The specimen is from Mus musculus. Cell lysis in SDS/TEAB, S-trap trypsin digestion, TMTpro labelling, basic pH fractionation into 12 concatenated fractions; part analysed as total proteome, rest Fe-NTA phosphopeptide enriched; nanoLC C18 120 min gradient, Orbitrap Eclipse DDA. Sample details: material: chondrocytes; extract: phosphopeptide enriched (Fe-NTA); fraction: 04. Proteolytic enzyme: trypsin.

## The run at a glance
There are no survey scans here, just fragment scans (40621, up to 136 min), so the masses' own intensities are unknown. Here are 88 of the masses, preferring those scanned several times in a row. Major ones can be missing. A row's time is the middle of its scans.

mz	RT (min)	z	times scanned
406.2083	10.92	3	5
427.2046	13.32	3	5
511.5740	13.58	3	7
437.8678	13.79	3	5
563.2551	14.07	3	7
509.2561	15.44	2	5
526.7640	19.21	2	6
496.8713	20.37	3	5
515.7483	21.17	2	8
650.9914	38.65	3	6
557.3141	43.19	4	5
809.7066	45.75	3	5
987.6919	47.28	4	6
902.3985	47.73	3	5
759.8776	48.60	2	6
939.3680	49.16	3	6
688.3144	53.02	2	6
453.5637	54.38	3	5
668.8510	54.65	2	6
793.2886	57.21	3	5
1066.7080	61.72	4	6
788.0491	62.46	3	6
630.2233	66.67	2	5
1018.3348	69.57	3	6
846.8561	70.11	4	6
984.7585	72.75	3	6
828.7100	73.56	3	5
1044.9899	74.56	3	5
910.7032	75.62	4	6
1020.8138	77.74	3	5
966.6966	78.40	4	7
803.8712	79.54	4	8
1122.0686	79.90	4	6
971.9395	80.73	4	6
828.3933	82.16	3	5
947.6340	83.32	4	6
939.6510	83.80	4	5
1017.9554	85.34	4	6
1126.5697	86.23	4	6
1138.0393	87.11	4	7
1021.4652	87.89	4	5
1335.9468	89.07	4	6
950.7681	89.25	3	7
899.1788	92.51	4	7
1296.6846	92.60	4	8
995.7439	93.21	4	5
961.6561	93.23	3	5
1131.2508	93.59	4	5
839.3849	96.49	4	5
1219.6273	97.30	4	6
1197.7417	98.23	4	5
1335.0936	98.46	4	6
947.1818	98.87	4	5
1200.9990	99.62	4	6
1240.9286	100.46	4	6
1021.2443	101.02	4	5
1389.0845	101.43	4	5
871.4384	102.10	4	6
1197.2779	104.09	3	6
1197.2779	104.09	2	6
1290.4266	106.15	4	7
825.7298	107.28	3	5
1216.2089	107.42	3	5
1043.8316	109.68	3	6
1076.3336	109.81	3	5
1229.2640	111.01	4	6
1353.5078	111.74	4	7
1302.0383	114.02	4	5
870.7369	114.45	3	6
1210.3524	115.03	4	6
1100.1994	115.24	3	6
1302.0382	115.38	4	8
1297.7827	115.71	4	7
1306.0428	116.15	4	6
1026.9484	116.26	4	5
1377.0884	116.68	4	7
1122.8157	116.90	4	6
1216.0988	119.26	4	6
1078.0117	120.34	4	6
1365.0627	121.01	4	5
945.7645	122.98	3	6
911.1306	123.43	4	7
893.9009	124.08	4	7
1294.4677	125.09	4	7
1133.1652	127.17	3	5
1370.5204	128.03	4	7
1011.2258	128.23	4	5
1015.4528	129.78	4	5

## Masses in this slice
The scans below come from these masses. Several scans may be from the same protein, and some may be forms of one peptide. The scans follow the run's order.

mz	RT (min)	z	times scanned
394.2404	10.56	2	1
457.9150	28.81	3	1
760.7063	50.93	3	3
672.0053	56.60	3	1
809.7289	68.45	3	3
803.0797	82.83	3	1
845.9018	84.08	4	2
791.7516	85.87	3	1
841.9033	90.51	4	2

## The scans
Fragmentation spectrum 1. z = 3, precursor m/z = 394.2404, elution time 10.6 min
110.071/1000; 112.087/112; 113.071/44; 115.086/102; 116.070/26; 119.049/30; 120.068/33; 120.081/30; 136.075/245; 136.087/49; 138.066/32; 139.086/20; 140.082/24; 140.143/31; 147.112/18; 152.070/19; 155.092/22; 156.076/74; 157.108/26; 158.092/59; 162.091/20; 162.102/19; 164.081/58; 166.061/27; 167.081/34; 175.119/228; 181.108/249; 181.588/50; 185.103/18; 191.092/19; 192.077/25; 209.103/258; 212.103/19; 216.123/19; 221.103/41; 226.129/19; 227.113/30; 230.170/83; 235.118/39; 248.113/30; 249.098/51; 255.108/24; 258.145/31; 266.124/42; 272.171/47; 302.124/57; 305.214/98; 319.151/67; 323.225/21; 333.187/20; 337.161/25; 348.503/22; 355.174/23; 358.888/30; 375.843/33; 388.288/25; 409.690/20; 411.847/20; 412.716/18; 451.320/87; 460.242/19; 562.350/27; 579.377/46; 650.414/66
Leading candidate: no reliable match

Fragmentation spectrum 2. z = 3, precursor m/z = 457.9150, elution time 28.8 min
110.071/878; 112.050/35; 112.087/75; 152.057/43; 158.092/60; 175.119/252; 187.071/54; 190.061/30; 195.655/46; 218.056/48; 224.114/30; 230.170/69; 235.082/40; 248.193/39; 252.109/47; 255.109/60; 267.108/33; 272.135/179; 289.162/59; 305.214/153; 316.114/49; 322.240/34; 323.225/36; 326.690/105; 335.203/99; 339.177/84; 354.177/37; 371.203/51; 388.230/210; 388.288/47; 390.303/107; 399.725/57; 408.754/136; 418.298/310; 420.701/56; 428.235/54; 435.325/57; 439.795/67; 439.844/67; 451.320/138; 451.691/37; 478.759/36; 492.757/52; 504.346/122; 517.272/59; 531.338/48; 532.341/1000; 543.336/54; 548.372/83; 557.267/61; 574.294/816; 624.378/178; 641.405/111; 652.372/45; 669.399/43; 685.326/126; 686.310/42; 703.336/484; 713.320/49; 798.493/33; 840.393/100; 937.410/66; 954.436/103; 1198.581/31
Leading candidate: [+304.2071]-INHEGEVNR 99%
Protein: Histone-binding protein RBBP4 (Rbbp4, Q60972) (or a close relative)
Matched peaks:
110.071/878 = H immonium; 112.050/35 = ?; 112.087/75 = R-NH3 immonium; 152.057/43 = ?; 158.092/60 = y1-NH3; 175.119/252 = y1; 187.071/54 = EG internal; 190.061/30 = ?; 195.655/46 = ?; 218.056/48 = ?; 224.114/30 = NH-CO internal; 230.170/69 = ?; 235.082/40 = ?; 248.193/39 = ?; 252.109/47 = NH internal; 255.109/60 = ?; 267.108/33 = HE internal; 272.135/179 = y2-NH3; 289.162/59 = y2; 305.214/153 = cleaved tag; 316.114/49 = EGE internal; 322.240/34 = ?; 323.225/36 = ?; 326.690/105 = b3-NH3 2+; 335.203/99 = b3 2+; 339.177/84 = ?; 354.177/37 = ?; 371.203/51 = y3-NH3; 388.230/210 = y3; 388.288/47 = ?; 390.303/107 = a1; 399.725/57 = b4 2+; 408.754/136 = ?; 418.298/310 = b1; 420.701/56 = y7 2+; 428.235/54 = b5 2+; 435.325/57 = ?; 439.795/67 = ?; 439.844/67 = ?; 451.320/138 = ?; 451.691/37 = ?; 478.759/36 = ?; 492.757/52 = b6 2+; 504.346/122 = a2; 517.272/59 = y4; 531.338/48 = ?; 532.341/1000 = b2; 543.336/54 = ?; 548.372/83 = ?; 557.267/61 = y5-NH3; 574.294/816 = y5; 624.378/178 = ?; 641.405/111 = a3; 652.372/45 = b3-NH3; 669.399/43 = b3; 685.326/126 = y6-H2O; 686.310/42 = y6-NH3; 703.336/484 = y6; 713.320/49 = ?; 798.493/33 = ?; 840.393/100 = y7; 937.410/66 = y8-NH3; 954.436/103 = y8; 1198.581/31 = ?

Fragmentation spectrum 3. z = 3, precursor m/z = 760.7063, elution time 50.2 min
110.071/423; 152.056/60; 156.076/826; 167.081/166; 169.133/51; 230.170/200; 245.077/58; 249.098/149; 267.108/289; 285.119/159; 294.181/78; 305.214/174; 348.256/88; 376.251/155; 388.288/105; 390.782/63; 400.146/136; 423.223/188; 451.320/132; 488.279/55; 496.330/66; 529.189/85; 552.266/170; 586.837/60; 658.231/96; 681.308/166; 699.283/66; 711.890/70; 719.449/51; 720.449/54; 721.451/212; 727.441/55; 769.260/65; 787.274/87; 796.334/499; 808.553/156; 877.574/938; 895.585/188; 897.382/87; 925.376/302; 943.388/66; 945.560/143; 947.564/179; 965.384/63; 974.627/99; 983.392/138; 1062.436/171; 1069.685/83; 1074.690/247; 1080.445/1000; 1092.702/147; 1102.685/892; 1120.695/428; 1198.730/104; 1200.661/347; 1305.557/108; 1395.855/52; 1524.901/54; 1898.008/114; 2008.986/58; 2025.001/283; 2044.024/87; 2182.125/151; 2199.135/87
Leading candidate: [+304.2071]-AK[+304.2071]S[+79.9663]PQPPVEEEDEH 99%
Protein: Heterogeneous nuclear ribonucleoprotein U (Hnrnpu, Q8VEK3)
Matched peaks:
110.071/423 = H immonium; 152.056/60 = ?; 156.076/826 = y1; 167.081/166 = ?; 169.133/51 = ?; 230.170/200 = ?; 245.077/58 = ED internal; 249.098/149 = ?; 267.108/289 = y2-H2O; 285.119/159 = y2; 294.181/78 = PPV internal; 305.214/174 = cleaved tag; 348.256/88 = a1; 376.251/155 = b1; 388.288/105 = ?; 390.782/63 = ?; 400.146/136 = y3; 423.223/188 = PPVE internal; 451.320/132 = ?; 488.279/55 = b3 2+; 496.330/66 = ?; 529.189/85 = y4; 552.266/170 = PPVEE internal; 586.837/60 = ?; 658.231/96 = y5; 681.308/166 = PPVEEE internal; 699.283/66 = PVEEED internal; 711.890/70 = ?; 719.449/51 = ?; 720.449/54 = ?; 721.451/212 = ?; 727.441/55 = ?; 769.260/65 = y6-H2O; 787.274/87 = y6; 796.334/499 = ?; 808.553/156 = b2; 877.574/938 = b3-H3PO4; 895.585/188 = ?; 897.382/87 = ?; 925.376/302 = ?; 943.388/66 = ?; 945.560/143 = ?; 947.564/179 = a3; 965.384/63 = y8-H2O; 974.627/99 = b4-H3PO4; 983.392/138 = y8; 1062.436/171 = y9-H2O; 1069.685/83 = ?; 1074.690/247 = ?; 1080.445/1000 = y9; 1092.702/147 = ?; 1102.685/892 = b5-H3PO4; 1120.695/428 = ?; 1198.730/104 = ?; 1200.661/347 = b5; 1305.557/108 = y11; 1395.855/52 = b8-H3PO4; 1524.901/54 = b9-H3PO4; 1898.008/114 = b12-H3PO4; 2008.986/58 = ?; 2025.001/283 = ?; 2044.024/87 = ?; 2182.125/151 = ?; 2199.135/87 = ?

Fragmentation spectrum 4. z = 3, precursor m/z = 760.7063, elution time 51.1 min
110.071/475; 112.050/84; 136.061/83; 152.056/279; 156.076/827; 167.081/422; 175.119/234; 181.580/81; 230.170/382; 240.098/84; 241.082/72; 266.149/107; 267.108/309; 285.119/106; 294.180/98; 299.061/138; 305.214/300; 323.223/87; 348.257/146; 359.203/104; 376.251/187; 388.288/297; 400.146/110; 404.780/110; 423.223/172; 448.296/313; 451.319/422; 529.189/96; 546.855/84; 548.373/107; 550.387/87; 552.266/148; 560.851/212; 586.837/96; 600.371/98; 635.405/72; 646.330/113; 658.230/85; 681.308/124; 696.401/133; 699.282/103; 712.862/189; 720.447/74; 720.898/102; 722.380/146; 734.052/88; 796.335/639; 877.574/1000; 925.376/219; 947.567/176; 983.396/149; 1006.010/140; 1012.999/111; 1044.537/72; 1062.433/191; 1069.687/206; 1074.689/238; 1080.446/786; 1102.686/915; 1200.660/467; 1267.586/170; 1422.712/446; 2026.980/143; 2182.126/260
The same precursor as scan 3. The peaks in common include scan 3's b5, y1, y2, y3, y4, y5, y8 and y9.
Leading candidate: [+304.2071]-AK[+304.2071]S[+79.9663]PQPPVEEEDEH 99%
Protein: Heterogeneous nuclear ribonucleoprotein U (Hnrnpu, Q8VEK3)
Matched peaks:
110.071/475 = H immonium; 112.050/84 = ?; 136.061/83 = ?; 152.056/279 = ?; 156.076/827 = y1; 167.081/422 = ?; 175.119/234 = ?; 181.580/81 = ?; 230.170/382 = ?; 240.098/84 = ?; 241.082/72 = ?; 266.149/107 = ?; 267.108/309 = y2-H2O; 285.119/106 = y2; 294.180/98 = PPV internal; 299.061/138 = ?; 305.214/300 = cleaved tag; 323.223/87 = ?; 348.257/146 = a1; 359.203/104 = ?; 376.251/187 = b1; 388.288/297 = ?; 400.146/110 = y3; 404.780/110 = b2 2+; 423.223/172 = PPVE internal; 448.296/313 = ?; 451.319/422 = ?; 529.189/96 = y4; 546.855/84 = ?; 548.373/107 = ?; 550.387/87 = ?; 552.266/148 = PPVEE internal; 560.851/212 = ?; 586.837/96 = ?; 600.371/98 = b6-H3PO4 2+; 635.405/72 = ?; 646.330/113 = ?; 658.230/85 = y5; 681.308/124 = PPVEEE internal; 696.401/133 = ?; 699.282/103 = PVEEED internal; 712.862/189 = ?; 720.447/74 = ?; 720.898/102 = ?; 722.380/146 = ?; 734.052/88 = ?; 796.335/639 = ?; 877.574/1000 = b3-H3PO4; 925.376/219 = ?; 947.567/176 = ?; 983.396/149 = y8; 1006.010/140 = ?; 1012.999/111 = ?; 1044.537/72 = ?; 1062.433/191 = y9-H2O; 1069.687/206 = ?; 1074.689/238 = ?; 1080.446/786 = y9; 1102.686/915 = b5-H3PO4; 1200.660/467 = b5; 1267.586/170 = ?; 1422.712/446 = ?; 2026.980/143 = ?; 2182.126/260 = ?

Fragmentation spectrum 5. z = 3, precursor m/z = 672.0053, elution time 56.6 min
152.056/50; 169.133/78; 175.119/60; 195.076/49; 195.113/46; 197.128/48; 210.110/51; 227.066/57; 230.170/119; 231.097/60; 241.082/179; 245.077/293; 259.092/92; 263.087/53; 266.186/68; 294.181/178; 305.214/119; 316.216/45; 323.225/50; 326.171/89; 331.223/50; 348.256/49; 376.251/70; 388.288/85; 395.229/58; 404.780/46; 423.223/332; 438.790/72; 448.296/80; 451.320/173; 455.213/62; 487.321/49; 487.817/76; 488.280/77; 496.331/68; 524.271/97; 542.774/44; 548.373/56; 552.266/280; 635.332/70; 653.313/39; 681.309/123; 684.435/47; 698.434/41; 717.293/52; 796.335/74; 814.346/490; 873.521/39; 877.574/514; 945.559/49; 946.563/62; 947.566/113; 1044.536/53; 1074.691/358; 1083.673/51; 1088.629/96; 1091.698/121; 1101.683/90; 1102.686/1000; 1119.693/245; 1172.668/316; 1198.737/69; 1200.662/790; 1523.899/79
Relative to scan 3, this peptide measures about 266.10 Da lighter. The peaks in common include that scan's b1, b3 2+ and b5. Shifted by that mass: scan 3's y4 to 263.087 (y2 here), y8 to 717.293 (y6 here), y9 to 814.346 (y7 here).
Leading candidate: [+304.2071]-AK[+304.2071]S[+79.9663]PQPPVEEED 99%
Protein: Heterogeneous nuclear ribonucleoprotein U (Hnrnpu, Q8VEK3)
Matched peaks:
152.056/50 = ?; 169.133/78 = PV-CO internal; 175.119/60 = ?; 195.076/49 = ?; 195.113/46 = PP internal; 197.128/48 = PV internal; 210.110/51 = ?; 227.066/57 = ?; 230.170/119 = ?; 231.097/60 = EE-CO internal; 241.082/179 = EE-H2O internal; 245.077/293 = y2-H2O; 259.092/92 = EE internal; 263.087/53 = y2; 266.186/68 = ?; 294.181/178 = PPV internal; 305.214/119 = cleaved tag; 316.216/45 = ?; 323.225/50 = ?; 326.171/89 = PVE internal; 331.223/50 = ?; 348.256/49 = a1; 376.251/70 = b1; 388.288/85 = ?; 395.229/58 = ?; 404.780/46 = b2 2+; 423.223/332 = PPVE internal; 438.790/72 = ?; 448.296/80 = ?; 451.320/173 = ?; 455.213/62 = PVEE internal; 487.321/49 = ?; 487.817/76 = b4-H3PO4 2+; 488.280/77 = b3 2+; 496.331/68 = ?; 524.271/97 = ?; 542.774/44 = ?; 548.373/56 = ?; 552.266/280 = PPVEE internal; 635.332/70 = ?; 653.313/39 = ?; 681.309/123 = PPVEEE internal; 684.435/47 = ?; 698.434/41 = b8-H3PO4 2+; 717.293/52 = y6; 796.335/74 = y7-H2O; 814.346/490 = y7; 873.521/39 = ?; 877.574/514 = b3-H3PO4; 945.559/49 = ?; 946.563/62 = ?; 947.566/113 = ?; 1044.536/53 = ?; 1074.691/358 = ?; 1083.673/51 = ?; 1088.629/96 = ?; 1091.698/121 = ?; 1101.683/90 = ?; 1102.686/1000 = b5-H3PO4; 1119.693/245 = ?; 1172.668/316 = a5; 1198.737/69 = ?; 1200.662/790 = b5; 1523.899/79 = ?

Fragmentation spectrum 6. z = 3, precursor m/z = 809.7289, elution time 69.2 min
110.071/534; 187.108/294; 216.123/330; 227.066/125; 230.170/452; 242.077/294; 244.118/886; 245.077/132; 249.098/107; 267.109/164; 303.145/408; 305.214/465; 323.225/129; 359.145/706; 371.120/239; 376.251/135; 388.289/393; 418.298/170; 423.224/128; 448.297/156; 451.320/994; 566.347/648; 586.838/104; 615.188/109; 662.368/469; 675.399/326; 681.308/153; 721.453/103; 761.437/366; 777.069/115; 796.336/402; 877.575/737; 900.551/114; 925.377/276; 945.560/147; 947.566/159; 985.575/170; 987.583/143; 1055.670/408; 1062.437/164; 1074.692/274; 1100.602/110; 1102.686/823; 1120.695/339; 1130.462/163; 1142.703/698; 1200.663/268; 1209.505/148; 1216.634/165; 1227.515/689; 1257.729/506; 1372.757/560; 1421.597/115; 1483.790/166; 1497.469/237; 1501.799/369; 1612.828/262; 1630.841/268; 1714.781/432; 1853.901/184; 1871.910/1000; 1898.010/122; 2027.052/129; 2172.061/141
Against scan 3, this peptide measures about 147.07 Da heavier. Recurring here: that scan's b1 and b5. Shifted by that mass: that scan's y1 to 303.145 (y2 here), y8 to 1130.462 (y9 here), y9 to 1227.515 (y10 here).
Leading candidate: [+304.2071]-AK[+304.2071]S[+79.9663]PQPPVEEEDEHF 90%
Protein: Heterogeneous nuclear ribonucleoprotein U (Hnrnpu, Q8VEK3)
Matched peaks:
110.071/534 = H immonium; 187.108/294 = ?; 216.123/330 = ?; 227.066/125 = ?; 230.170/452 = ?; 242.077/294 = ?; 244.118/886 = ?; 245.077/132 = ?; 249.098/107 = ?; 267.109/164 = ?; 303.145/408 = y2; 305.214/465 = cleaved tag; 323.225/129 = ?; 359.145/706 = ?; 371.120/239 = ?; 376.251/135 = b1; 388.289/393 = ?; 418.298/170 = ?; 423.224/128 = PPVE internal; 448.297/156 = ?; 451.320/994 = ?; 566.347/648 = ?; 586.838/104 = ?; 615.188/109 = ?; 662.368/469 = ?; 675.399/326 = ?; 681.308/153 = PPVEEE internal; 721.453/103 = ?; 761.437/366 = ?; 777.069/115 = p-H3PO4 3+; 796.336/402 = ?; 877.575/737 = b3-H3PO4; 900.551/114 = ?; 925.377/276 = ?; 945.560/147 = ?; 947.566/159 = ?; 985.575/170 = ?; 987.583/143 = ?; 1055.670/408 = ?; 1062.437/164 = ?; 1074.692/274 = ?; 1100.602/110 = ?; 1102.686/823 = b5-H3PO4; 1120.695/339 = ?; 1130.462/163 = y9; 1142.703/698 = ?; 1200.663/268 = b5; 1209.505/148 = y10-H2O; 1216.634/165 = ?; 1227.515/689 = y10; 1257.729/506 = ?; 1372.757/560 = ?; 1421.597/115 = ?; 1483.790/166 = ?; 1497.469/237 = ?; 1501.799/369 = ?; 1612.828/262 = ?; 1630.841/268 = ?; 1714.781/432 = ?; 1853.901/184 = ?; 1871.910/1000 = ?; 1898.010/122 = b12-H3PO4; 2027.052/129 = b13-H3PO4; 2172.061/141 = ?

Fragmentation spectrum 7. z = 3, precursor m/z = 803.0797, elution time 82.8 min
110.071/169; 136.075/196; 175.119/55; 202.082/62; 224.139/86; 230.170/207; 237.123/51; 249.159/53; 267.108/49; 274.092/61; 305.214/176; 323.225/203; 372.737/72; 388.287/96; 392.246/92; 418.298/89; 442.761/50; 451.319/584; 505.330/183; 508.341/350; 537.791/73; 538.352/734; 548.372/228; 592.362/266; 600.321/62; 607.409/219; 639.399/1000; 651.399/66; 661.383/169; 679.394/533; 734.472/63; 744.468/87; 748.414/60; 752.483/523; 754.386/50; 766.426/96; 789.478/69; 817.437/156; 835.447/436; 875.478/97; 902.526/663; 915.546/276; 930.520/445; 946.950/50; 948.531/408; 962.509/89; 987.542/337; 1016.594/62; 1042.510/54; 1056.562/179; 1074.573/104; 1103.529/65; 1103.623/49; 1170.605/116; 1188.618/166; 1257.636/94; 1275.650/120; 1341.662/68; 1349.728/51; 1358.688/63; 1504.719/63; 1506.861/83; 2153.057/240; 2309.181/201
Leading candidate: [+304.2071]-SLSSSS[+79.9663]IGSNSTYLTSK[+304.2071] 95%
Protein: Adhesion G-protein coupled receptor G6 (Adgrg6, Q6F3F9)
Matched peaks:
110.071/169 = ?; 136.075/196 = Y immonium; 175.119/55 = ?; 202.082/62 = SN internal; 224.139/86 = ?; 230.170/207 = ?; 237.123/51 = ?; 249.159/53 = ?; 267.108/49 = ?; 274.092/61 = ?; 305.214/176 = cleaved tag; 323.225/203 = ?; 372.737/72 = ?; 388.287/96 = ?; 392.246/92 = b1; 418.298/89 = ?; 442.761/50 = ?; 451.319/584 = y1; 505.330/183 = b2; 508.341/350 = ?; 537.791/73 = ?; 538.352/734 = y2; 548.372/228 = ?; 592.362/266 = b3; 600.321/62 = ?; 607.409/219 = ?; 639.399/1000 = y3; 651.399/66 = a4; 661.383/169 = b4-H2O; 679.394/533 = b4; 734.472/63 = y4-H2O; 744.468/87 = ?; 748.414/60 = b5-H2O; 752.483/523 = y4; 754.386/50 = ?; 766.426/96 = b5; 789.478/69 = ?; 817.437/156 = ?; 835.447/436 = b6-H3PO4; 875.478/97 = ?; 902.526/663 = ?; 915.546/276 = y5; 930.520/445 = ?; 946.950/50 = ?; 948.531/408 = b7-H3PO4; 962.509/89 = ?; 987.542/337 = ?; 1016.594/62 = y6; 1042.510/54 = ?; 1056.562/179 = ?; 1074.573/104 = ?; 1103.529/65 = b8; 1103.623/49 = y7; 1170.605/116 = ?; 1188.618/166 = ?; 1257.636/94 = ?; 1275.650/120 = ?; 1341.662/68 = ?; 1349.728/51 = ?; 1358.688/63 = ?; 1504.719/63 = ?; 1506.861/83 = ?; 2153.057/240 = ?; 2309.181/201 = ?

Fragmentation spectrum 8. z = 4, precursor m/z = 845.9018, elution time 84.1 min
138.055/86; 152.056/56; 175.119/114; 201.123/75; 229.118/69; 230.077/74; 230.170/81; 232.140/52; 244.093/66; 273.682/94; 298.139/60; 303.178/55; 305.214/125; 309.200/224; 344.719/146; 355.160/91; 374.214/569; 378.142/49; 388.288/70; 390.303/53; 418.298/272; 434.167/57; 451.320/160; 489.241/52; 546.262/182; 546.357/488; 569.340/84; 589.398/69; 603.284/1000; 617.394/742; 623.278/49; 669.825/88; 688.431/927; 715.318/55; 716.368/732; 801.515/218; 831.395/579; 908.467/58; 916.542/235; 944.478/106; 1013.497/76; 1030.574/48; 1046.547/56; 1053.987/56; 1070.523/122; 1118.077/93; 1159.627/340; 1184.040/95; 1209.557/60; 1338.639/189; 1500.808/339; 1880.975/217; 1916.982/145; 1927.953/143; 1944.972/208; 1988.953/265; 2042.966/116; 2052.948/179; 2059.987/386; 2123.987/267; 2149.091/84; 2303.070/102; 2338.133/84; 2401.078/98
Leading candidate: [+304.2071]-LQAALDNEAGGRPAM[+15.9949]EPGNGS[+79.9663]LDLGGDAAGR 99%
Protein: Heterogeneous nuclear ribonucleoprotein U (Hnrnpu, Q8VEK3)
Matched peaks:
138.055/86 = ?; 152.056/56 = ?; 175.119/114 = y1; 201.123/75 = LD-CO internal; 229.118/69 = LD internal; 230.077/74 = DN internal; 230.170/81 = ?; 232.140/52 = y2; 244.093/66 = NE internal; 273.682/94 = ?; 298.139/60 = ?; 303.178/55 = y3; 305.214/125 = cleaved tag; 309.200/224 = ?; 344.719/146 = ?; 355.160/91 = ?; 374.214/569 = y4; 378.142/49 = ?; 388.288/70 = ?; 390.303/53 = a1; 418.298/272 = b1; 434.167/57 = ?; 451.320/160 = ?; 489.241/52 = y5; 546.262/182 = y6; 546.357/488 = b2; 569.340/84 = ?; 589.398/69 = a3; 603.284/1000 = y7; 617.394/742 = b3; 623.278/49 = ?; 669.825/88 = y15-H3PO4 2+; 688.431/927 = b4; 715.318/55 = ?; 716.368/732 = y8; 801.515/218 = b5; 831.395/579 = y9; 908.467/58 = b15 2+; 916.542/235 = b6; 944.478/106 = y10; 1013.497/76 = y11-H3PO4; 1030.574/48 = ?; 1046.547/56 = ?; 1053.987/56 = ?; 1070.523/122 = y12-H3PO4; 1118.077/93 = ?; 1159.627/340 = b8; 1184.040/95 = y25-H3PO4 2+; 1209.557/60 = ?; 1338.639/189 = y15-H3PO4; 1500.808/339 = b12; 1880.975/217 = b16-CH4SO; 1916.982/145 = a16; 1927.953/143 = b16-NH3; 1944.972/208 = b16; 1988.953/265 = ?; 2042.966/116 = ?; 2052.948/179 = y22-H3PO4; 2059.987/386 = ?; 2123.987/267 = y23-H3PO4; 2149.091/84 = b19-CH4SO; 2303.070/102 = ?; 2338.133/84 = ?; 2401.078/98 = ?

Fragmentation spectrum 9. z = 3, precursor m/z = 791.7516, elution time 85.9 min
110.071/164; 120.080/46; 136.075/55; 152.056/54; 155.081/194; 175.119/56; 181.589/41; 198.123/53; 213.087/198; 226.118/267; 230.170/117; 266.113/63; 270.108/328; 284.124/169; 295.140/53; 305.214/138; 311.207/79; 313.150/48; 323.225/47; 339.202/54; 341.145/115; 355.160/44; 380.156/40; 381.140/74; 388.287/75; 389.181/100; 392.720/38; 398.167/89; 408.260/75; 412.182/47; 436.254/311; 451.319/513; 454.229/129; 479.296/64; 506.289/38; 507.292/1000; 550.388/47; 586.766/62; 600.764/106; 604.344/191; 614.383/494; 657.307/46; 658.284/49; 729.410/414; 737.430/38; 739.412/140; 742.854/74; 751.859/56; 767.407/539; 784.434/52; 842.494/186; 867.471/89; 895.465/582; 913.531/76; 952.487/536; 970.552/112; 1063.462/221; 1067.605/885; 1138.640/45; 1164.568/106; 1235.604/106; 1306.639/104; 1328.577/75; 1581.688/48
Leading candidate: [+304.2071]-MAPYQGPDAAPGALDYK[+304.2071] 99%
Protein: Alpha-actinin-4 (Actn4, P57780)
Matched peaks:
110.071/164 = ?; 120.080/46 = ?; 136.075/55 = Y immonium; 152.056/54 = ?; 155.081/194 = GP internal; 175.119/56 = ?; 181.589/41 = ?; 198.123/53 = ?; 213.087/198 = PD internal; 226.118/267 = APG internal; 230.170/117 = ?; 266.113/63 = ?; 270.108/328 = GPD internal; 284.124/169 = PDA internal; 295.140/53 = ?; 305.214/138 = cleaved tag; 311.207/79 = ?; 313.150/48 = ?; 323.225/47 = ?; 339.202/54 = PGAL internal; 341.145/115 = GPDA internal; 355.160/44 = PDAA internal; 380.156/40 = ?; 381.140/74 = ?; 388.287/75 = ?; 389.181/100 = PYQ internal; 392.720/38 = ?; 398.167/89 = QGPD internal; 408.260/75 = a1; 412.182/47 = ?; 436.254/311 = b1; 451.319/513 = y1; 454.229/129 = PGALD internal; 479.296/64 = a2; 506.289/38 = ?; 507.292/1000 = b2; 550.388/47 = ?; 586.766/62 = ?; 600.764/106 = ?; 604.344/191 = b3; 614.383/494 = y2; 657.307/46 = ?; 658.284/49 = PYQGPD internal; 729.410/414 = y3; 737.430/38 = ?; 739.412/140 = a4; 742.854/74 = ?; 751.859/56 = ?; 767.407/539 = b4; 784.434/52 = ?; 842.494/186 = y4; 867.471/89 = a5; 895.465/582 = b5; 913.531/76 = y5; 952.487/536 = b6; 970.552/112 = y6; 1063.462/221 = ?; 1067.605/885 = y7; 1138.640/45 = y8; 1164.568/106 = b8; 1235.604/106 = b9; 1306.639/104 = b10; 1328.577/75 = ?; 1581.688/48 = ?

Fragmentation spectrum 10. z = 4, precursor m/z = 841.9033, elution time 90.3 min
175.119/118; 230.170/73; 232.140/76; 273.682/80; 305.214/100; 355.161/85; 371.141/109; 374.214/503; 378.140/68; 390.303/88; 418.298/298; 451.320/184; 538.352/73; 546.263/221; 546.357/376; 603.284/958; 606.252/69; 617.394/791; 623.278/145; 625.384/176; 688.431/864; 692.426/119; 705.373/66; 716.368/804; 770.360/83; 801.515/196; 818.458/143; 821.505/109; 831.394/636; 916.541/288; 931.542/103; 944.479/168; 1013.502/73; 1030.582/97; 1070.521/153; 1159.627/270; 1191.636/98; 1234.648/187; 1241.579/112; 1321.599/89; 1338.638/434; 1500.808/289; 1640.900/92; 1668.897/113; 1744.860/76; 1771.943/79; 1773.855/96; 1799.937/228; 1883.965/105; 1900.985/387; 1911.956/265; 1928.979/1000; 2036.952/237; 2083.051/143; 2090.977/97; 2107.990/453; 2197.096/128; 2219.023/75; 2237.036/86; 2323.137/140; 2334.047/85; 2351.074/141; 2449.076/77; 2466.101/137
Relative to scan 8, this peptide measures about 15.99 Da lighter. Shared peaks include scan 8's y1, y2, y4, y6, y7, y8, y9 and y10. Moved by the same mass: scan 8's b16 to 1928.979.
Leading candidate: [+304.2071]-LQAALDNEAGGRPAMEPGNGS[+79.9663]LDLGGDAAGR 99%
Protein: Heterogeneous nuclear ribonucleoprotein U (Hnrnpu, Q8VEK3)
Matched peaks:
175.119/118 = y1; 230.170/73 = ?; 232.140/76 = y2; 273.682/80 = ?; 305.214/100 = cleaved tag; 355.161/85 = ?; 371.141/109 = ?; 374.214/503 = y4; 378.140/68 = ?; 390.303/88 = a1; 418.298/298 = b1; 451.320/184 = ?; 538.352/73 = ?; 546.263/221 = y6; 546.357/376 = b2; 603.284/958 = y7; 606.252/69 = ?; 617.394/791 = b3; 623.278/145 = ?; 625.384/176 = ?; 688.431/864 = b4; 692.426/119 = ?; 705.373/66 = ?; 716.368/804 = y8; 770.360/83 = ?; 801.515/196 = b5; 818.458/143 = ?; 821.505/109 = ?; 831.394/636 = y9; 916.541/288 = b6; 931.542/103 = ?; 944.479/168 = y10; 1013.502/73 = ?; 1030.582/97 = b7; 1070.521/153 = y12-H3PO4; 1159.627/270 = b8; 1191.636/98 = ?; 1234.648/187 = ?; 1241.579/112 = y14-H3PO4; 1321.599/89 = ?; 1338.638/434 = y15-H3PO4; 1500.808/289 = b12; 1640.900/92 = a14; 1668.897/113 = b14; 1744.860/76 = ?; 1771.943/79 = a15; 1773.855/96 = ?; 1799.937/228 = b15; 1883.965/105 = ?; 1900.985/387 = a16; 1911.956/265 = b16-NH3; 1928.979/1000 = b16; 2036.952/237 = y22-H3PO4; 2083.051/143 = b18; 2090.977/97 = ?; 2107.990/453 = y23-H3PO4; 2197.096/128 = b19; 2219.023/75 = ?; 2237.036/86 = y24-H3PO4; 2323.137/140 = b21-H3PO4; 2334.047/85 = ?; 2351.074/141 = y25-H3PO4; 2449.076/77 = ?; 2466.101/137 = y26-H3PO4

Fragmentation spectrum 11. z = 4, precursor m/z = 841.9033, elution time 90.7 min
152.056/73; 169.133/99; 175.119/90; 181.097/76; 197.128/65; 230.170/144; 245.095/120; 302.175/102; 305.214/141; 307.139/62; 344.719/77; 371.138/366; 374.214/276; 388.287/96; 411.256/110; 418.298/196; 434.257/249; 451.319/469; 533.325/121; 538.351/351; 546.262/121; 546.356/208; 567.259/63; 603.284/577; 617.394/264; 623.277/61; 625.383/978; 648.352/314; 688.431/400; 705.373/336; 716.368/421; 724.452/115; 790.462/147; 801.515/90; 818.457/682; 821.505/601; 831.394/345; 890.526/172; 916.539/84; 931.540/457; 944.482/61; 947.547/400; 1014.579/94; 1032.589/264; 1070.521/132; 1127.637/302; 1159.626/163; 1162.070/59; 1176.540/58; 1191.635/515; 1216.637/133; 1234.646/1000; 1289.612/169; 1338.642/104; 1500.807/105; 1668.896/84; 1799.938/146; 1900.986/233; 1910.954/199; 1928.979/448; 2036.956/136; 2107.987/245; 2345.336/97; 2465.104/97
The same precursor as scan 10 and at about the same time. Shared peaks include that scan's b16, y1, y4, y6, y7, y8, y9 and y10.
Leading candidate: [+304.2071]-LQAALDNEAGGRPAMEPGNGS[+79.9663]LDLGGDAAGR 99%
Protein: Heterogeneous nuclear ribonucleoprotein U (Hnrnpu, Q8VEK3)
Matched peaks:
152.056/73 = ?; 169.133/99 = ?; 175.119/90 = y1; 181.097/76 = ?; 197.128/65 = ?; 230.170/144 = ?; 245.095/120 = ?; 302.175/102 = ?; 305.214/141 = cleaved tag; 307.139/62 = ?; 344.719/77 = ?; 371.138/366 = ?; 374.214/276 = y4; 388.287/96 = ?; 411.256/110 = ?; 418.298/196 = b1; 434.257/249 = ?; 451.319/469 = ?; 533.325/121 = ?; 538.351/351 = ?; 546.262/121 = y6; 546.356/208 = b2; 567.259/63 = ?; 603.284/577 = y7; 617.394/264 = b3; 623.277/61 = ?; 625.383/978 = ?; 648.352/314 = ?; 688.431/400 = b4; 705.373/336 = ?; 716.368/421 = y8; 724.452/115 = ?; 790.462/147 = ?; 801.515/90 = b5; 818.457/682 = ?; 821.505/601 = ?; 831.394/345 = y9; 890.526/172 = ?; 916.539/84 = b6; 931.540/457 = ?; 944.482/61 = y10; 947.547/400 = ?; 1014.579/94 = ?; 1032.589/264 = ?; 1070.521/132 = y12-H3PO4; 1127.637/302 = ?; 1159.626/163 = b8; 1162.070/59 = b21-H3PO4 2+; 1176.540/58 = ?; 1191.635/515 = ?; 1216.637/133 = ?; 1234.646/1000 = ?; 1289.612/169 = ?; 1338.642/104 = y15-H3PO4; 1500.807/105 = b12; 1668.896/84 = b14; 1799.938/146 = b15; 1900.986/233 = a16; 1910.954/199 = b16-H2O; 1928.979/448 = b16; 2036.956/136 = y22-H3PO4; 2107.987/245 = y23-H3PO4; 2345.336/97 = ?; 2465.104/97 = ?

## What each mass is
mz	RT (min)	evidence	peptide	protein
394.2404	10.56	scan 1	not assigned	-
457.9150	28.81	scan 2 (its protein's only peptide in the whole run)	[+304.2071]-INHEGEVNR	Rbbp4 (or a close relative) (rests on one peptide)
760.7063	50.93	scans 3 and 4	[+304.2071]-AK[+304.2071]S[+79.9663]PQPPVEEEDEH	Hnrnpu
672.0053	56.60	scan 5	[+304.2071]-AK[+304.2071]S[+79.9663]PQPPVEEED	Hnrnpu
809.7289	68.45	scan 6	[+304.2071]-AK[+304.2071]S[+79.9663]PQPPVEEEDEHF	Hnrnpu
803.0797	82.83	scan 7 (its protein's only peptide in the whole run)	[+304.2071]-SLSSSS[+79.9663]IGSNSTYLTSK[+304.2071]	Adgrg6 (rests on one peptide)
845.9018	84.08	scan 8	[+304.2071]-LQAALDNEAGGRPAM[+15.9949]EPGNGS[+79.9663]LDLGGDAAGR	Hnrnpu
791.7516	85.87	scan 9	[+304.2071]-MAPYQGPDAAPGALDYK[+304.2071]	Actn4
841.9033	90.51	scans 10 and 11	[+304.2071]-LQAALDNEAGGRPAMEPGNGS[+79.9663]LDLGGDAAGR	Hnrnpu

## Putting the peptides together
- Scans 3, 4, 5, 6, 8, 10 and 11: 4 peptides of Heterogeneous nuclear ribonucleoprotein U (Hnrnpu, Q8VEK3). These scans cover residues 38-68 and 245-259 of its 800 residues.